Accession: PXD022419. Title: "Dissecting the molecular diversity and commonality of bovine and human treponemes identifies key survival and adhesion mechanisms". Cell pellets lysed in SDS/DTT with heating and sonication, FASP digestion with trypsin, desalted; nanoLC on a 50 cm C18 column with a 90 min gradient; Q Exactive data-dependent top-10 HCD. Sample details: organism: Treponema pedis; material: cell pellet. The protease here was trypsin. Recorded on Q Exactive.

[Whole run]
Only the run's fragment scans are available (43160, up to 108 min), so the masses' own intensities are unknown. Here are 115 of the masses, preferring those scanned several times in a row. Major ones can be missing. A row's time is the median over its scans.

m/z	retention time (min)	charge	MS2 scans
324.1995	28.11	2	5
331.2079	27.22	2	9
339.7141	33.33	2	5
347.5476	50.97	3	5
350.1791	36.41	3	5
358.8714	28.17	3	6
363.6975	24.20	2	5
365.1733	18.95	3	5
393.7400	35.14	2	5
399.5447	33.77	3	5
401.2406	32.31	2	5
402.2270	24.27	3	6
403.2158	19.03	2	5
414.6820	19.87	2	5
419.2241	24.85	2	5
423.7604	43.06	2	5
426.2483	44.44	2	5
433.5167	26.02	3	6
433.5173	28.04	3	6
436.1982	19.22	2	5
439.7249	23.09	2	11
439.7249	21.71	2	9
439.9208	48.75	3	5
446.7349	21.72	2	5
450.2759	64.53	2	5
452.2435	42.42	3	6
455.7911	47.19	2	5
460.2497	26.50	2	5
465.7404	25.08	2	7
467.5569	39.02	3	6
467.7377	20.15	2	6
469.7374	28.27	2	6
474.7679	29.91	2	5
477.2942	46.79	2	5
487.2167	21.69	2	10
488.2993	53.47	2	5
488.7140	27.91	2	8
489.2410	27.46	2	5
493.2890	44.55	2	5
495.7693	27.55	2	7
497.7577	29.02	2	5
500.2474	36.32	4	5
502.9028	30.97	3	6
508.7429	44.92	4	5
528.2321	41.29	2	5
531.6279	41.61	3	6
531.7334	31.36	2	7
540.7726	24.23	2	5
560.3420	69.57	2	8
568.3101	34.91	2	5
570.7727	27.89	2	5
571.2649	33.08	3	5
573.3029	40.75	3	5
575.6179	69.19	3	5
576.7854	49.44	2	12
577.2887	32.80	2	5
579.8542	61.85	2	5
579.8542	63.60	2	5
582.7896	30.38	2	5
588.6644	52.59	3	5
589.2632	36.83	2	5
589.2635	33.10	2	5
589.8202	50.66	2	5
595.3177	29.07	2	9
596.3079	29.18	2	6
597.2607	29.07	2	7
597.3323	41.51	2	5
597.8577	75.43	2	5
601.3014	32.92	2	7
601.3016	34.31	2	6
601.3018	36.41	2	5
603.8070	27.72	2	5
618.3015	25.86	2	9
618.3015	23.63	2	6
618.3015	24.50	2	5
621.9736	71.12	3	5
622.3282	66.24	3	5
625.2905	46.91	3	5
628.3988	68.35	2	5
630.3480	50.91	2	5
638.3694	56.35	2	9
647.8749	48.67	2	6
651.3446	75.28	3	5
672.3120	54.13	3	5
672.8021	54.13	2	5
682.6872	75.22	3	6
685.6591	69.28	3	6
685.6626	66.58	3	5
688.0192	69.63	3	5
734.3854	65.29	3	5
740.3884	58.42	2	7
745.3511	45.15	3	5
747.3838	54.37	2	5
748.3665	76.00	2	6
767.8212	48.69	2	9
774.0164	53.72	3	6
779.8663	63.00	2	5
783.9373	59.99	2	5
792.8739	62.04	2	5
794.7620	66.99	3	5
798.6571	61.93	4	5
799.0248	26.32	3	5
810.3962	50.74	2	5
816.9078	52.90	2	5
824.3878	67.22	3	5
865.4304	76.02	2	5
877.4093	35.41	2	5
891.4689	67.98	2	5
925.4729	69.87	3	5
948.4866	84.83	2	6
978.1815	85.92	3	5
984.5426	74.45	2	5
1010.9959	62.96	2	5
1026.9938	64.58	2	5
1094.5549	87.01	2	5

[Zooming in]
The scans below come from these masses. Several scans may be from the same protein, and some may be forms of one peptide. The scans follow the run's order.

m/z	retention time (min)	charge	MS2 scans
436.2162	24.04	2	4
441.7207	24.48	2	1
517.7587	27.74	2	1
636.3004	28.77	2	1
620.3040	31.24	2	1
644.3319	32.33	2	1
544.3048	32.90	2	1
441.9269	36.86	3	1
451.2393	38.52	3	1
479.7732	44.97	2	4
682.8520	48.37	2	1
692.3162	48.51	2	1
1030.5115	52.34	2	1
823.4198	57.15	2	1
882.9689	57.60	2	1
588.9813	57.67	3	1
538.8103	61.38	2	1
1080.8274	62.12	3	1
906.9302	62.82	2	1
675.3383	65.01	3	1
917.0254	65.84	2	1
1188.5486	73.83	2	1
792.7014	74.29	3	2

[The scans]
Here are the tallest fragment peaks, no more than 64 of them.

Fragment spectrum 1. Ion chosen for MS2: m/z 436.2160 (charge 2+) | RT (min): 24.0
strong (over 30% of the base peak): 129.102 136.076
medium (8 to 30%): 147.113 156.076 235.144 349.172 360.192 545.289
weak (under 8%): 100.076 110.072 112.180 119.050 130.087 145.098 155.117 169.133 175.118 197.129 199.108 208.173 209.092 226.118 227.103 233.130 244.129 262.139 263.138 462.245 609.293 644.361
Candidate: YVM(+15.99)LSDK [75%]
Annotation:
| m/z | ion |
|---|---|
| 136.076 | imm. Y |
| 129.102 | y1-H2O |
| 235.144 | a2 |
| 545.289 | y5-CH4SO |
| 349.172 | y3 |
| 147.113 | y1 |
| 360.192 | int. VM(+15.99)L |
| 262.139 | y2 |
| 130.087 | y1-NH3 |
| 609.293 | y5 |
| 644.361 | y6-CH4SO |
| 263.138 | b2 |
| 244.129 | y2-H2O |

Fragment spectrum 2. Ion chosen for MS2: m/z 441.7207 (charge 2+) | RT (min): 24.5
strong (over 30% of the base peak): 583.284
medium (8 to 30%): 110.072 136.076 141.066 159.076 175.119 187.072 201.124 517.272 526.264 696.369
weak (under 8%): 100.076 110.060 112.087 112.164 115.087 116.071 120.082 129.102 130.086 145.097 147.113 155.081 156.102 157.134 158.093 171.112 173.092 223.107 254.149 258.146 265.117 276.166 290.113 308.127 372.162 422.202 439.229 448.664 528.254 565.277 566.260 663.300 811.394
Candidate: ADIGSYTR [99%]
Annotation:
| m/z | ion |
|---|---|
| 583.284 | y5 |
| 696.369 | y6 |
| 136.076 | imm. Y |
| 526.264 | y4 |
| 175.119 | y1 |
| 159.076 | a2 |
| 187.072 | b2 |
| 565.277 | y5-H2O |
| 811.394 | y7 |
| 158.093 | y1-NH3 |
| 422.202 | y3-NH3 |
| 276.166 | y2 |
| 439.229 | y3 |
| 566.260 | y5-NH3 |
| 258.146 | int. IGS |
| 290.113 | int. GSY-H2O |
| 265.117 | int. YT |
| 112.087 | imm. R-NH3 |
| 171.112 | int. IG |
| 308.127 | int. GSY |

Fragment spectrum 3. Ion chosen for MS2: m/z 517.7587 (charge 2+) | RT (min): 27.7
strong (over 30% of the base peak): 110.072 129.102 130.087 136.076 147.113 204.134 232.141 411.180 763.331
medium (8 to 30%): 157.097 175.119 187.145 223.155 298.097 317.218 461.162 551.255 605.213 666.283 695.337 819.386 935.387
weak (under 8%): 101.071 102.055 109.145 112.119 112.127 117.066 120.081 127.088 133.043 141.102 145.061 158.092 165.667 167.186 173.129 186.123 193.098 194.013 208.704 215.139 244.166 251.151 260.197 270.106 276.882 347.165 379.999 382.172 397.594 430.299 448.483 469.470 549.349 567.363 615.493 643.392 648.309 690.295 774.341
Candidate: SGYC(+57.02)HIIGK [99%]
Annotation:
| m/z | ion |
|---|---|
| 129.102 | y1-H2O |
| 136.076 | imm. Y |
| 204.134 | y2 |
| 147.113 | y1 |
| 130.087 | y1-NH3 |
| 110.072 | imm. H |
| 411.180 | int. C(+57.02)HI |
| 605.213 | b5 |
| 317.218 | y3 |
| 461.162 | int. YC(+57.02)H |
| 430.299 | y4 |
| 133.043 | imm. C(cam) |
| 186.123 | y2-H2O |
| 117.066 | a2 |
| 145.061 | b2 |
| 567.363 | y5 |

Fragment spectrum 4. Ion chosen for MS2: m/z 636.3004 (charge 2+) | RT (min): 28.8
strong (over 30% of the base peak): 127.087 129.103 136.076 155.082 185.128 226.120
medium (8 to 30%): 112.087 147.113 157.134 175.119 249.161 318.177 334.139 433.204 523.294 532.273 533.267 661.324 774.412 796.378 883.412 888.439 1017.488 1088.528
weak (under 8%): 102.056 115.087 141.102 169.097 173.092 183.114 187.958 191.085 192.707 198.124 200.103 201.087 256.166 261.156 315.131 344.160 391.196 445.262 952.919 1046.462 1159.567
Candidate: GPAYSYTVDGNK [99%]
Annotation:
| m/z | ion |
|---|---|
| 155.082 | b2 |
| 136.076 | imm. Y |
| 127.087 | a2 |
| 226.120 | b3 |
| 129.103 | y1-H2O |
| 318.177 | y3 |
| 147.113 | y1 |
| 883.412 | y8 |
| 433.204 | y4 |
| 796.378 | y7 |
| 532.273 | y5 |
| 169.097 | int. PA |
| 1046.462 | y9 |
| 198.124 | a3 |
| 261.156 | y2 |
| 141.102 | int. PA-CO |

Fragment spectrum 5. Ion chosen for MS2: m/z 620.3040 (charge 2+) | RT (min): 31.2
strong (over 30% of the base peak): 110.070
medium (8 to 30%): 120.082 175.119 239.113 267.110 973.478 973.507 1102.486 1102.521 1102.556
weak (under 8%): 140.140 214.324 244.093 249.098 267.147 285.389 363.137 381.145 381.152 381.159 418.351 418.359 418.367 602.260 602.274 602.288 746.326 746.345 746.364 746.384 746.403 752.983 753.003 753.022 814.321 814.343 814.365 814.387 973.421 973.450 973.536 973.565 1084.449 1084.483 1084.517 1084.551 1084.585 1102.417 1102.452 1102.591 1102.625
Candidate: HENIIEEAER [99%]
Annotation:
| m/z | ion |
|---|---|
| 110.070 | imm. H |
| 267.110 | b2 |
| 175.119 | y1 |
| 239.113 | a2 |
| 1102.521 | y9 |
| 973.507 | y8 |
| 249.098 | b2-H2O |
| 363.137 | b3-H2O |
| 244.093 | int. EN |
| 746.364 | y6 |
| 1084.517 | y9-H2O |
| 381.152 | b3 |

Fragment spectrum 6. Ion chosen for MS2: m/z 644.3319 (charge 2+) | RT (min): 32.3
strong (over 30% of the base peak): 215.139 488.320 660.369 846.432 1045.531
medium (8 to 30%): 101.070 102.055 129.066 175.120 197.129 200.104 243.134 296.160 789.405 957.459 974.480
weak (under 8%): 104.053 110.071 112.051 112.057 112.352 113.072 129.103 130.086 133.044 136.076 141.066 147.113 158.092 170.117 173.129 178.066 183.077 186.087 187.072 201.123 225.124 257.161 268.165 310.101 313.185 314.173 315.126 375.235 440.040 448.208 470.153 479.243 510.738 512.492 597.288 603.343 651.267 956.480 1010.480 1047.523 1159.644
Candidate: EIAQGEGDLTVR [99%]
Annotation:
| m/z | ion |
|---|---|
| 846.432 | y8 |
| 215.139 | a2 |
| 1045.531 | y10 |
| 660.369 | y6 |
| 488.320 | y4 |
| 957.459 | y9-NH3 |
| 175.120 | y1 |
| 974.480 | y9 |
| 200.104 | int. AQ |
| 243.134 | b2 |
| 789.405 | y7 |
| 296.160 | b3-H2O |
| 101.070 | imm. Q |
| 102.055 | a1 |
| 225.124 | b2-H2O |
| 956.480 | y9-H2O |
| 375.235 | y3 |
| 158.092 | y1-NH3 |
| 257.161 | y2-NH3 |
| 313.185 | int. IAQ |
| 603.343 | y5 |
| 186.087 | int. QG |
| 187.072 | int. GE |
| 314.173 | b3 |
| 201.123 | int. TV |
| 173.129 | int. TV-CO |
| 479.243 | y9-NH3^2 |

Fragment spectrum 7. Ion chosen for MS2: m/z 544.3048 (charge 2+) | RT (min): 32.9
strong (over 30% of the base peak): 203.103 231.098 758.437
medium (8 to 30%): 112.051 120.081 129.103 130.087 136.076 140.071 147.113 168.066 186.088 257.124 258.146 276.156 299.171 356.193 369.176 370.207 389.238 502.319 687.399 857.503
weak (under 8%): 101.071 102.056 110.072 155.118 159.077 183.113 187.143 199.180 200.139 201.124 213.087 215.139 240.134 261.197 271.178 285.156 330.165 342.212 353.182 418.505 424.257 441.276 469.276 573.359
Candidate: TEVANALIEK [99%]
Annotation:
| m/z | ion |
|---|---|
| 203.103 | a2 |
| 231.098 | b2 |
| 758.437 | y7 |
| 257.124 | int. ANA |
| 129.103 | y1-H2O |
| 857.503 | y8 |
| 389.238 | y3 |
| 147.113 | y1 |
| 370.207 | int. ANAL |
| 356.193 | int. VANA |
| 186.088 | int. AN |
| 299.171 | int. NAL |
| 687.399 | y6 |
| 276.156 | y2 |
| 258.146 | y2-H2O |
| 130.087 | y1-NH3 |
| 502.319 | y4 |
| 573.359 | y5 |
| 102.056 | imm. E |
| 285.156 | int. VAN |
| 330.165 | b3 |
| 213.087 | b2-H2O |

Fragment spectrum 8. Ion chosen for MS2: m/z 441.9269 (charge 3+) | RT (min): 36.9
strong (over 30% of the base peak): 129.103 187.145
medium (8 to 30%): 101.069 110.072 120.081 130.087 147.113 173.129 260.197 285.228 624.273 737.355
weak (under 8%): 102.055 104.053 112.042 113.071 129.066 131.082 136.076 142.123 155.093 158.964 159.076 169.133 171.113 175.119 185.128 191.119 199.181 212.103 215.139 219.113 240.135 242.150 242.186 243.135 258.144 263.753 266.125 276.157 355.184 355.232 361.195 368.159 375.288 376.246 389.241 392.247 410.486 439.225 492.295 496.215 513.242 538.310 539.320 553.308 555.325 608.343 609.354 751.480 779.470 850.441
Candidate: TLGATEHQLILK [90%]
Annotation:
| m/z | ion |
|---|---|
| 187.145 | y3^2 |
| 129.103 | y1-H2O |
| 147.113 | y1 |
| 130.087 | y1-NH3 |
| 110.072 | imm. H |
| 260.197 | y2 |
| 376.246 | y6^2 |
| 215.139 | b2 |
| 266.125 | int. HQ |
| 751.480 | y6 |
| 496.215 | int. TEHQ |
| 129.066 | int. GA |
| 492.295 | int. HQLI |
| 355.232 | int. QLI |
| 368.159 | int. TEH |
| 171.113 | int. LG |
| 555.325 | y10^2 |
| 242.186 | y2-H2O |
| 242.150 | int. QL |
| 102.055 | imm. E |

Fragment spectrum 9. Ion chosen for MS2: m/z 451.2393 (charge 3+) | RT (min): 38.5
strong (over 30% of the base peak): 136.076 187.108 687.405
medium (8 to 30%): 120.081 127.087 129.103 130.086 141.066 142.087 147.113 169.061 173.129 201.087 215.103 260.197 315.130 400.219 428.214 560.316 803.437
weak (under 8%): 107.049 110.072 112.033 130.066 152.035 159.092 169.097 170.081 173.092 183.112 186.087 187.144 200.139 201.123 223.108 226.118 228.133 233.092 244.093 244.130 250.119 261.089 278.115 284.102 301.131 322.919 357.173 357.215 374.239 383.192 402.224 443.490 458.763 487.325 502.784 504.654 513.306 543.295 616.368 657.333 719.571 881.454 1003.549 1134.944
Candidate: ANYSLDKWNIK [99%]
Annotation:
| m/z | ion |
|---|---|
| 136.076 | imm. Y |
| 147.113 | y1 |
| 129.103 | y1-H2O |
| 260.197 | y2 |
| 560.316 | y4 |
| 130.086 | y1-NH3 |
| 803.437 | y6 |
| 169.061 | b2-NH3 |
| 186.087 | b2 |
| 159.092 | imm. W |
| 1003.549 | y8 |
| 374.239 | y3 |
| 402.224 | y6^2 |
| 357.215 | y3-NH3 |
| 458.763 | y7^2 |
| 543.295 | y4-NH3 |

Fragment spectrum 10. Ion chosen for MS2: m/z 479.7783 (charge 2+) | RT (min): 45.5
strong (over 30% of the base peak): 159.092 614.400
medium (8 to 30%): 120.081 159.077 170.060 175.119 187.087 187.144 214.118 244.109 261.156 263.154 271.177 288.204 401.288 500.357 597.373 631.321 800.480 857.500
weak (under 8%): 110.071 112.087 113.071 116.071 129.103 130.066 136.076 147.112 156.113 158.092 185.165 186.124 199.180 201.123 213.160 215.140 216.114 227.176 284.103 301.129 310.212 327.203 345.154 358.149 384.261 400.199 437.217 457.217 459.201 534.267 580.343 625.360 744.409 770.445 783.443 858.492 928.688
Candidate: TGWNVIIR [99%]
Annotation:
| m/z | ion |
|---|---|
| 159.092 | imm. W |
| 614.400 | y5 |
| 175.119 | y1 |
| 401.288 | y3 |
| 500.357 | y4 |
| 800.480 | y6 |
| 857.500 | y7 |
| 288.204 | y2 |
| 214.118 | int. NV |
| 597.373 | y5-NH3 |
| 271.177 | y2-NH3 |
| 159.077 | b2 |
| 244.109 | int. GW |
| 301.129 | int. WN |
| 216.114 | int. GW-CO |
| 186.124 | int. NV-CO |
| 327.203 | int. NVI |
| 158.092 | y1-NH3 |
| 199.180 | int. II-CO |
| 384.261 | y3-NH3 |
| 400.199 | int. WNV |
| 358.149 | int. GWN |
| 185.165 | int. VI-CO |
| 112.087 | imm. R-NH3 |
| 345.154 | b3 |
| 227.176 | int. II |
| 213.160 | int. VI |
| 457.217 | int. GWNV |
| 459.201 | b4 |

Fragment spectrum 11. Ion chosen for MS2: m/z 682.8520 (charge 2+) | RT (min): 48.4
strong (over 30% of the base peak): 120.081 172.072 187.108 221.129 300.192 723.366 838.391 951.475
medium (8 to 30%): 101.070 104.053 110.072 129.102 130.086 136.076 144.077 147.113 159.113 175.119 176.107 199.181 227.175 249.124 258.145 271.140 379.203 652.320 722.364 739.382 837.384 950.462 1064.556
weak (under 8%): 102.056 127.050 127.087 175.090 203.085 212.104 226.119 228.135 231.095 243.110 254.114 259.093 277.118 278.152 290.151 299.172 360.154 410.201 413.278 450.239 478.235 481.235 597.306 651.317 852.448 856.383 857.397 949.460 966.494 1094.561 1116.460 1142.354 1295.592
Candidate: NGVQNIAAFATMK [99%]
Annotation:
| m/z | ion |
|---|---|
| 120.081 | imm. F |
| 172.072 | b2 |
| 129.102 | y1-H2O |
| 147.113 | y1 |
| 101.070 | imm. Q |
| 271.140 | b3 |
| 739.382 | y7 |
| 130.086 | y1-NH3 |
| 144.077 | a2 |
| 104.053 | imm. M |
| 379.203 | y3 |
| 254.114 | b3-NH3 |
| 278.152 | y2 |
| 1094.561 | y10 |
| 597.306 | y5 |
| 450.239 | y4 |
| 290.151 | int. AAF |
| 651.317 | y6-NH3 |
| 299.172 | int. NIA |

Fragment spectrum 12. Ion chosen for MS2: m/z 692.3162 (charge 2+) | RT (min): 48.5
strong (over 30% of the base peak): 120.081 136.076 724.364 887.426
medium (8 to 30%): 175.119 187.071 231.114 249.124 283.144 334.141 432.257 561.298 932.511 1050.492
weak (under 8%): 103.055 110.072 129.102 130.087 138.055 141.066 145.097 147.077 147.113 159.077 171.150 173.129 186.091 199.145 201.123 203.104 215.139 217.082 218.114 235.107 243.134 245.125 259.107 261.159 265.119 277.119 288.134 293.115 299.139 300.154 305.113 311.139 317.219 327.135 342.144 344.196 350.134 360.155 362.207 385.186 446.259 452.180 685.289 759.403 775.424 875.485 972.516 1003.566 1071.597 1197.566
Candidate: ADFYYYEGLSR [99%]
Annotation:
| m/z | ion |
|---|---|
| 120.081 | imm. F |
| 887.426 | y7 |
| 136.076 | imm. Y |
| 724.364 | y6 |
| 1050.492 | y8 |
| 432.257 | y4 |
| 561.298 | y5 |
| 334.141 | b3 |
| 283.144 | int. FY-CO |
| 187.071 | b2 |
| 175.119 | y1 |
| 299.139 | int. YY-CO |
| 350.134 | int. YEG |
| 327.135 | int. YY |
| 159.077 | a2 |
| 311.139 | int. FY |
| 245.125 | y2-NH3 |
| 265.119 | int. YE-CO |
| 173.129 | int. LS-CO |
| 201.123 | int. LS |
| 293.115 | int. YE |
| 300.154 | int. EGL |
| 1197.566 | y9 |

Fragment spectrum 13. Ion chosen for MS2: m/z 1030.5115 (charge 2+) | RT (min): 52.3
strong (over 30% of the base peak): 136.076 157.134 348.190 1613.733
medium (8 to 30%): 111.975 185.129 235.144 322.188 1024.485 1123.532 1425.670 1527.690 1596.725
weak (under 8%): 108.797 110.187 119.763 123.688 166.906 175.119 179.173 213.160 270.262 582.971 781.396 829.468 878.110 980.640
Candidate: AIYVSTNSTVNENTLMFR [90%]
Annotation:
| m/z | ion |
|---|---|
| 136.076 | imm. Y |
| 1613.733 | y14 |
| 348.190 | b3 |
| 157.134 | a2 |
| 185.129 | b2 |
| 1024.485 | y8 |
| 322.188 | y2 |
| 1596.725 | y14-NH3 |
| 1425.670 | y12 |
| 175.119 | y1 |
| 781.396 | y6 |

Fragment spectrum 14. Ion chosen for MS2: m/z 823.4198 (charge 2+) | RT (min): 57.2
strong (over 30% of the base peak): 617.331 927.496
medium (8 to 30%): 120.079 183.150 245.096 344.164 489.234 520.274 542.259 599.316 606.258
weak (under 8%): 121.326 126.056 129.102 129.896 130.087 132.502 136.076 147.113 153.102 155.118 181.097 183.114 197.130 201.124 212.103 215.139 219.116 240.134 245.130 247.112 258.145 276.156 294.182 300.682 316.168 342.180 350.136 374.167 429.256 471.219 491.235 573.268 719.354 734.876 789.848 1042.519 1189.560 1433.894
Candidate: IPM(+15.99)VFDPNVPPFEK [90%]
Annotation:
| m/z | ion |
|---|---|
| 617.331 | y5 |
| 927.496 | y8 |
| 245.096 | int. PM(+15.99) |
| 120.079 | imm. F |
| 520.274 | y4 |
| 606.258 | int. PM(+15.99)VFD |
| 183.150 | a2 |
| 344.164 | int. PM(+15.99)V |
| 599.316 | y5-H2O |
| 212.103 | int. PN |
| 1042.519 | y9 |
| 129.102 | y1-H2O |
| 219.116 | int. M(+15.99)V-CO |
| 491.235 | int. PM(+15.99)VF |
| 147.113 | y1 |
| 130.087 | y1-NH3 |
| 342.180 | int. PPF |
| 276.156 | y2 |
| 258.145 | y2-H2O |
| 245.130 | int. PF |
| 294.182 | b3-CH4SO |
| 197.130 | int. VP |
| 247.112 | int. M(+15.99)V |

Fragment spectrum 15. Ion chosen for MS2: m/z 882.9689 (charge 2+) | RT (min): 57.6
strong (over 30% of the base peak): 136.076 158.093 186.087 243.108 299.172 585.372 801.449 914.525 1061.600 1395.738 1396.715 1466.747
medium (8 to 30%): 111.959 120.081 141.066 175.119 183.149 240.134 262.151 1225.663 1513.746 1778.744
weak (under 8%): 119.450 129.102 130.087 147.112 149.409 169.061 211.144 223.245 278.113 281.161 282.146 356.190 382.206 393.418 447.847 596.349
Candidate: NALAGNYFISEPIISR [99%]
Annotation:
| m/z | ion |
|---|---|
| 1061.600 | y9 |
| 801.449 | y7 |
| 585.372 | y5 |
| 1466.747 | y13 |
| 186.087 | b2 |
| 299.172 | b3 |
| 1395.738 | y12 |
| 914.525 | y8 |
| 158.093 | a2 |
| 136.076 | imm. Y |
| 243.108 | int. AGN |
| 175.119 | y1 |
| 120.081 | imm. F |
| 262.151 | y2 |
| 183.149 | int. PI-CO |
| 282.146 | b3-NH3 |
| 281.161 | b3-H2O |
| 169.061 | b2-NH3 |
| 211.144 | int. PI |
| 278.113 | int. NY |

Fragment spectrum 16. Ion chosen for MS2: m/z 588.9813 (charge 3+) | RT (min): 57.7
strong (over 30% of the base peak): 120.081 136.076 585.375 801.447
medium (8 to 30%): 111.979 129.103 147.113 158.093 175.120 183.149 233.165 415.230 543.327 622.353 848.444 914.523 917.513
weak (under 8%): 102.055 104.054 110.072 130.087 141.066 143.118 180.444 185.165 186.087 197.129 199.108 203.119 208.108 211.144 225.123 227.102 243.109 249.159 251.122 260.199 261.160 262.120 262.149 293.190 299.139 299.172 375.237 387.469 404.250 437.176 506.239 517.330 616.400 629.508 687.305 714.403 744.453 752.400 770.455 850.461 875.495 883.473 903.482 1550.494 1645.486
Same neutral mass as scan 15, at another charge and at about the same time. Recurring here: scan 15's b2, b3, y1, y2, y5, y7 and y8.
Candidate: NALAGNYFISEPIISR [99%]
Annotation:
| m/z | ion |
|---|---|
| 120.081 | imm. F |
| 136.076 | imm. Y |
| 585.375 | y5 |
| 801.447 | y7 |
| 158.093 | a2 |
| 175.120 | y1 |
| 914.523 | y8 |
| 233.165 | int. FI-CO |
| 183.149 | int. PI-CO |
| 186.087 | b2 |
| 211.144 | int. PI |
| 199.108 | int. EP-CO |
| 102.055 | imm. E |
| 299.172 | b3 |
| 714.403 | y6 |
| 261.160 | int. FI |
| 243.109 | int. AGN |
| 687.305 | b7-NH3 |
| 262.149 | y2 |
| 293.190 | y5^2 |
| 227.102 | int. EP |
| 375.237 | y3 |

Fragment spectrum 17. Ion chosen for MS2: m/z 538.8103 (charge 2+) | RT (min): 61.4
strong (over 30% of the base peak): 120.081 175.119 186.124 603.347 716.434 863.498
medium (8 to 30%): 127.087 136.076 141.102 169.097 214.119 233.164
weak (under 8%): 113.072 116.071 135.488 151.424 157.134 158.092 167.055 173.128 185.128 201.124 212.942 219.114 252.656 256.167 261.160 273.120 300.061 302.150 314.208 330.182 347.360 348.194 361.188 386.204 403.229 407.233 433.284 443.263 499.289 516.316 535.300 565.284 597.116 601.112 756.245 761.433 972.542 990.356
Candidate: NVFLSLLDR [99%]
Annotation:
| m/z | ion |
|---|---|
| 863.498 | y7 |
| 186.124 | a2 |
| 716.434 | y6 |
| 120.081 | imm. F |
| 175.119 | y1 |
| 603.347 | y5 |
| 214.119 | b2 |
| 233.164 | int. FL-CO |
| 361.188 | b3 |
| 261.160 | int. FL |
| 386.204 | y3-NH3 |
| 273.120 | y2-NH3 |
| 201.124 | int. LS |
| 516.316 | y4 |
| 173.128 | int. LS-CO |
| 158.092 | y1-NH3 |
| 403.229 | y3 |
| 348.194 | int. FLS |
| 330.182 | int. FLS-H2O |
| 314.208 | int. LSL |
| 499.289 | y4-NH3 |

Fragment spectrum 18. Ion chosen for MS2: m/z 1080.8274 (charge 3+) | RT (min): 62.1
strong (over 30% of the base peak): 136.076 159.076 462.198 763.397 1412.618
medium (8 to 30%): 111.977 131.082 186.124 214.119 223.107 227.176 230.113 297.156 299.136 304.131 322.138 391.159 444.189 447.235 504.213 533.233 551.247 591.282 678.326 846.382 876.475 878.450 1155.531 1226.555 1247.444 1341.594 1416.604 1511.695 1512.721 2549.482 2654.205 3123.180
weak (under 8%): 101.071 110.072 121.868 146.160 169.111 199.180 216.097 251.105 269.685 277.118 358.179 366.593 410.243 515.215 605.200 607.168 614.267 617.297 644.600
Candidate: SAASYAVYTGSDEDLQAVADAYNSLSGSHYK [90%]
Annotation:
| m/z | ion |
|---|---|
| 1412.618 | y13 |
| 136.076 | imm. Y |
| 159.076 | b2 |
| 462.198 | b5-H2O |
| 1341.594 | y12 |
| 304.131 | int. ASY-H2O |
| 533.233 | b6-H2O |
| 299.136 | b4-H2O |
| 878.450 | y8 |
| 1155.531 | y10 |
| 131.082 | a2 |
| 230.113 | b3 |
| 1511.695 | y14 |
| 678.326 | y6 |
| 551.247 | b6 |
| 447.235 | y3 |
| 591.282 | y5 |
| 322.138 | int. ASY |
| 101.071 | imm. Q |
| 110.072 | imm. H |

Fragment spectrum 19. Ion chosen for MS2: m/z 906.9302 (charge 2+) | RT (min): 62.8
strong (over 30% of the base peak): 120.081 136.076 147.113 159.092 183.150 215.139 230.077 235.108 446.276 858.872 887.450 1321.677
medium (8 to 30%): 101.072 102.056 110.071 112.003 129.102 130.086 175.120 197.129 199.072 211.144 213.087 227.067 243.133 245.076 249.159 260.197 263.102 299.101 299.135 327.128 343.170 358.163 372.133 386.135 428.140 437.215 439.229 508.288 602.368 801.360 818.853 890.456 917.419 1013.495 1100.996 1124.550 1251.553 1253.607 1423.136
Candidate: none found

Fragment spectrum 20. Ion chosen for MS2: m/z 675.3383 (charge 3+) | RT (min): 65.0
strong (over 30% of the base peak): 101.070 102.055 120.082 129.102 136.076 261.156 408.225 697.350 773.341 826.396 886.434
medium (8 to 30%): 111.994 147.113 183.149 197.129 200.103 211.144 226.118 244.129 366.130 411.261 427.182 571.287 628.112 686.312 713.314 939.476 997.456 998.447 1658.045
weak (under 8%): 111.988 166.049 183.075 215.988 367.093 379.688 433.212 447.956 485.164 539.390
Candidate: LPISGNDEIAQLSDYFNK [99%]
Annotation:
| m/z | ion |
|---|---|
| 826.396 | b8 |
| 136.076 | imm. Y |
| 773.341 | y6 |
| 120.082 | imm. F |
| 697.350 | b7 |
| 129.102 | y1-H2O |
| 261.156 | y2 |
| 408.225 | y3 |
| 101.070 | imm. Q |
| 886.434 | y7 |
| 102.055 | imm. E |
| 200.103 | int. AQ |
| 211.144 | b2 |
| 997.456 | y8-NH3 |
| 571.287 | y4 |
| 686.312 | y5 |
| 366.130 | int. SDY |
| 183.149 | a2 |
| 939.476 | b9 |
| 147.113 | y1 |
| 411.261 | b4 |
| 244.129 | y2-NH3 |

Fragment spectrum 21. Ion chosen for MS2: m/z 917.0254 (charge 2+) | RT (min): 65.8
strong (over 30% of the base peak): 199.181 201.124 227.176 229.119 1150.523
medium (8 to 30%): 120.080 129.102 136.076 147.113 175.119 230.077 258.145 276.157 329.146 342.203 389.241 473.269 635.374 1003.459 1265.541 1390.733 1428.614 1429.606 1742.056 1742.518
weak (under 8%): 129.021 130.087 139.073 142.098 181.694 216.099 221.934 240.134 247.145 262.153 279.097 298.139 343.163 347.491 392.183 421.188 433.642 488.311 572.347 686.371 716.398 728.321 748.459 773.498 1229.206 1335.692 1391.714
Candidate: IIIDNTNTSLIFVIEK [90%]
Annotation:
| m/z | ion |
|---|---|
| 199.181 | a2 |
| 227.176 | b2 |
| 635.374 | y5 |
| 129.102 | y1-H2O |
| 276.157 | y2 |
| 120.080 | imm. F |
| 147.113 | y1 |
| 342.203 | int. IID |
| 258.145 | y2-H2O |
| 389.241 | y3 |
| 748.459 | y6 |
| 488.311 | y4 |
| 343.163 | int. IDN |
| 130.087 | y1-NH3 |

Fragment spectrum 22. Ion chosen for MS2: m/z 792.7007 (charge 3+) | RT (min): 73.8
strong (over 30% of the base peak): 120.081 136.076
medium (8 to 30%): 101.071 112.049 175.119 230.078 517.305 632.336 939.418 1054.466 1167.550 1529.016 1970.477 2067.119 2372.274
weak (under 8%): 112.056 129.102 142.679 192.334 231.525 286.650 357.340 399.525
Candidate: EYADINDGIFALDFC(+57.02)DTAGIR [90%]
Annotation:
| m/z | ion |
|---|---|
| 120.081 | imm. F |
| 136.076 | imm. Y |
| 632.336 | y6 |
| 1054.466 | y9 |
| 175.119 | y1 |
| 939.418 | y8 |
| 1167.550 | y10 |
| 517.305 | y5 |
| 230.078 | int. ND |

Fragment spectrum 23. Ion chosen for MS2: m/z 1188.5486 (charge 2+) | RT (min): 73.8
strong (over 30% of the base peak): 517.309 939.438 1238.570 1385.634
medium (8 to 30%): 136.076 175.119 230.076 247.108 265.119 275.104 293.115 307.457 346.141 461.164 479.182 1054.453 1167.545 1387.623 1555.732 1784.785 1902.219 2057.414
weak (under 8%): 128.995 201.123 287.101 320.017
Same neutral mass as scan 22, at another charge and at about the same time. Shared peaks include scan 22's y1, y5, y8, y9 and y10.
Candidate: EYADINDGIFALDFC(+57.02)DTAGIR [99%]
Annotation:
| m/z | ion |
|---|---|
| 1385.634 | y12 |
| 939.438 | y8 |
| 517.309 | y5 |
| 1238.570 | y11 |
| 136.076 | imm. Y |
| 175.119 | y1 |
| 1555.732 | y14 |
| 265.119 | a2 |
| 1054.453 | y9 |
| 346.141 | b3-H2O |
| 461.164 | b4-H2O |
| 1167.545 | y10 |
| 293.115 | b2 |
| 479.182 | b4 |
| 230.076 | int. ND |
| 275.104 | b2-H2O |

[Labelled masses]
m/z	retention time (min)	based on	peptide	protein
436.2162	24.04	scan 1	YVM(+15.99)LSDK (uncertain)	Methyl-accepting chemotaxis protein (S5ZU28), if the peptide is right
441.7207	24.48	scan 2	ADIGSYTR	Methyl-accepting chemotaxis protein (S5ZU28)
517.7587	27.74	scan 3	SGYC(+57.02)HIIGK	Methyl-accepting chemotaxis protein (S5ZU28)
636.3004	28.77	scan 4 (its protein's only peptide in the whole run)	GPAYSYTVDGNK	Lipocalin-like domain-containing protein (S5ZKL8) (rests on one peptide)
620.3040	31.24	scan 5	HENIIEEAER	Methyl-accepting chemotaxis protein (S5ZU28)
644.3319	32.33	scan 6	EIAQGEGDLTVR	Methyl-accepting chemotaxis protein (S5ZU28)
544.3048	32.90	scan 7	TEVANALIEK	Methyl-accepting chemotaxis protein (S5ZU28)
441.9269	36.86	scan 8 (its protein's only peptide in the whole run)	TLGATEHQLILK	ABC transporter permease (S6A3C2) (rests on one peptide)
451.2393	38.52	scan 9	ANYSLDKWNIK	DUF3108 domain-containing protein (S5ZP73)
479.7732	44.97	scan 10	TGWNVIIR	Methyl-accepting chemotaxis protein (S5ZU28)
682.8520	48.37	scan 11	NGVQNIAAFATMK	Methyl-accepting chemotaxis protein (S5ZU28)
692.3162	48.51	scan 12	ADFYYYEGLSR	Methyl-accepting chemotaxis protein (S5ZU28)
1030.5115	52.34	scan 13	AIYVSTNSTVNENTLMFR	DUF3108 domain-containing protein (S5ZP73)
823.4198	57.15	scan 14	IPM(+15.99)VFDPNVPPFEK	Methyl-accepting chemotaxis protein (S5ZU28)
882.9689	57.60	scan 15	NALAGNYFISEPIISR	Methyl-accepting chemotaxis protein (S5ZU28)
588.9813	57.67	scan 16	NALAGNYFISEPIISR	Methyl-accepting chemotaxis protein (S5ZU28)
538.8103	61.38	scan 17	NVFLSLLDR	DUF3108 domain-containing protein (S5ZP73)
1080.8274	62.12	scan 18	SAASYAVYTGSDEDLQAVADAYNSLSGSHYK	Uncharacterized protein (S6A0S0)
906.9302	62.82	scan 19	unknown	-
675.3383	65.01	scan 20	LPISGNDEIAQLSDYFNK	Methyl-accepting chemotaxis protein (S5ZU28)
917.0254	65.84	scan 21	IIIDNTNTSLIFVIEK	DUF3108 domain-containing protein (S5ZP73)
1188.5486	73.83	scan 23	EYADINDGIFALDFC(+57.02)DTAGIR	Methyl-accepting chemotaxis protein (S5ZU28)
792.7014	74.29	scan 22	EYADINDGIFALDFC(+57.02)DTAGIR	Methyl-accepting chemotaxis protein (S5ZU28)

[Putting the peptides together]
- Scans 2, 3, 5, 6, 7, 10, 11, 12, 14, 15, 16, 20, 22 and 23: 12 peptides of Methyl-accepting chemotaxis protein (TPE_1170, S5ZU28, Treponema pedis). These scans cover residues 24-33, 47-71, 77-97, 115-130, 175-183, 199-208, 228-256 and 308-337 of its 680 residues. Scan 1 may belong here too.
- Scans 9, 13, 17 and 21: 4 peptides of DUF3108 domain-containing protein (TPE_1943, S5ZP73, Treponema pedis). These scans cover residues 86-105, 112-129 and 189-204 of its 223 residues.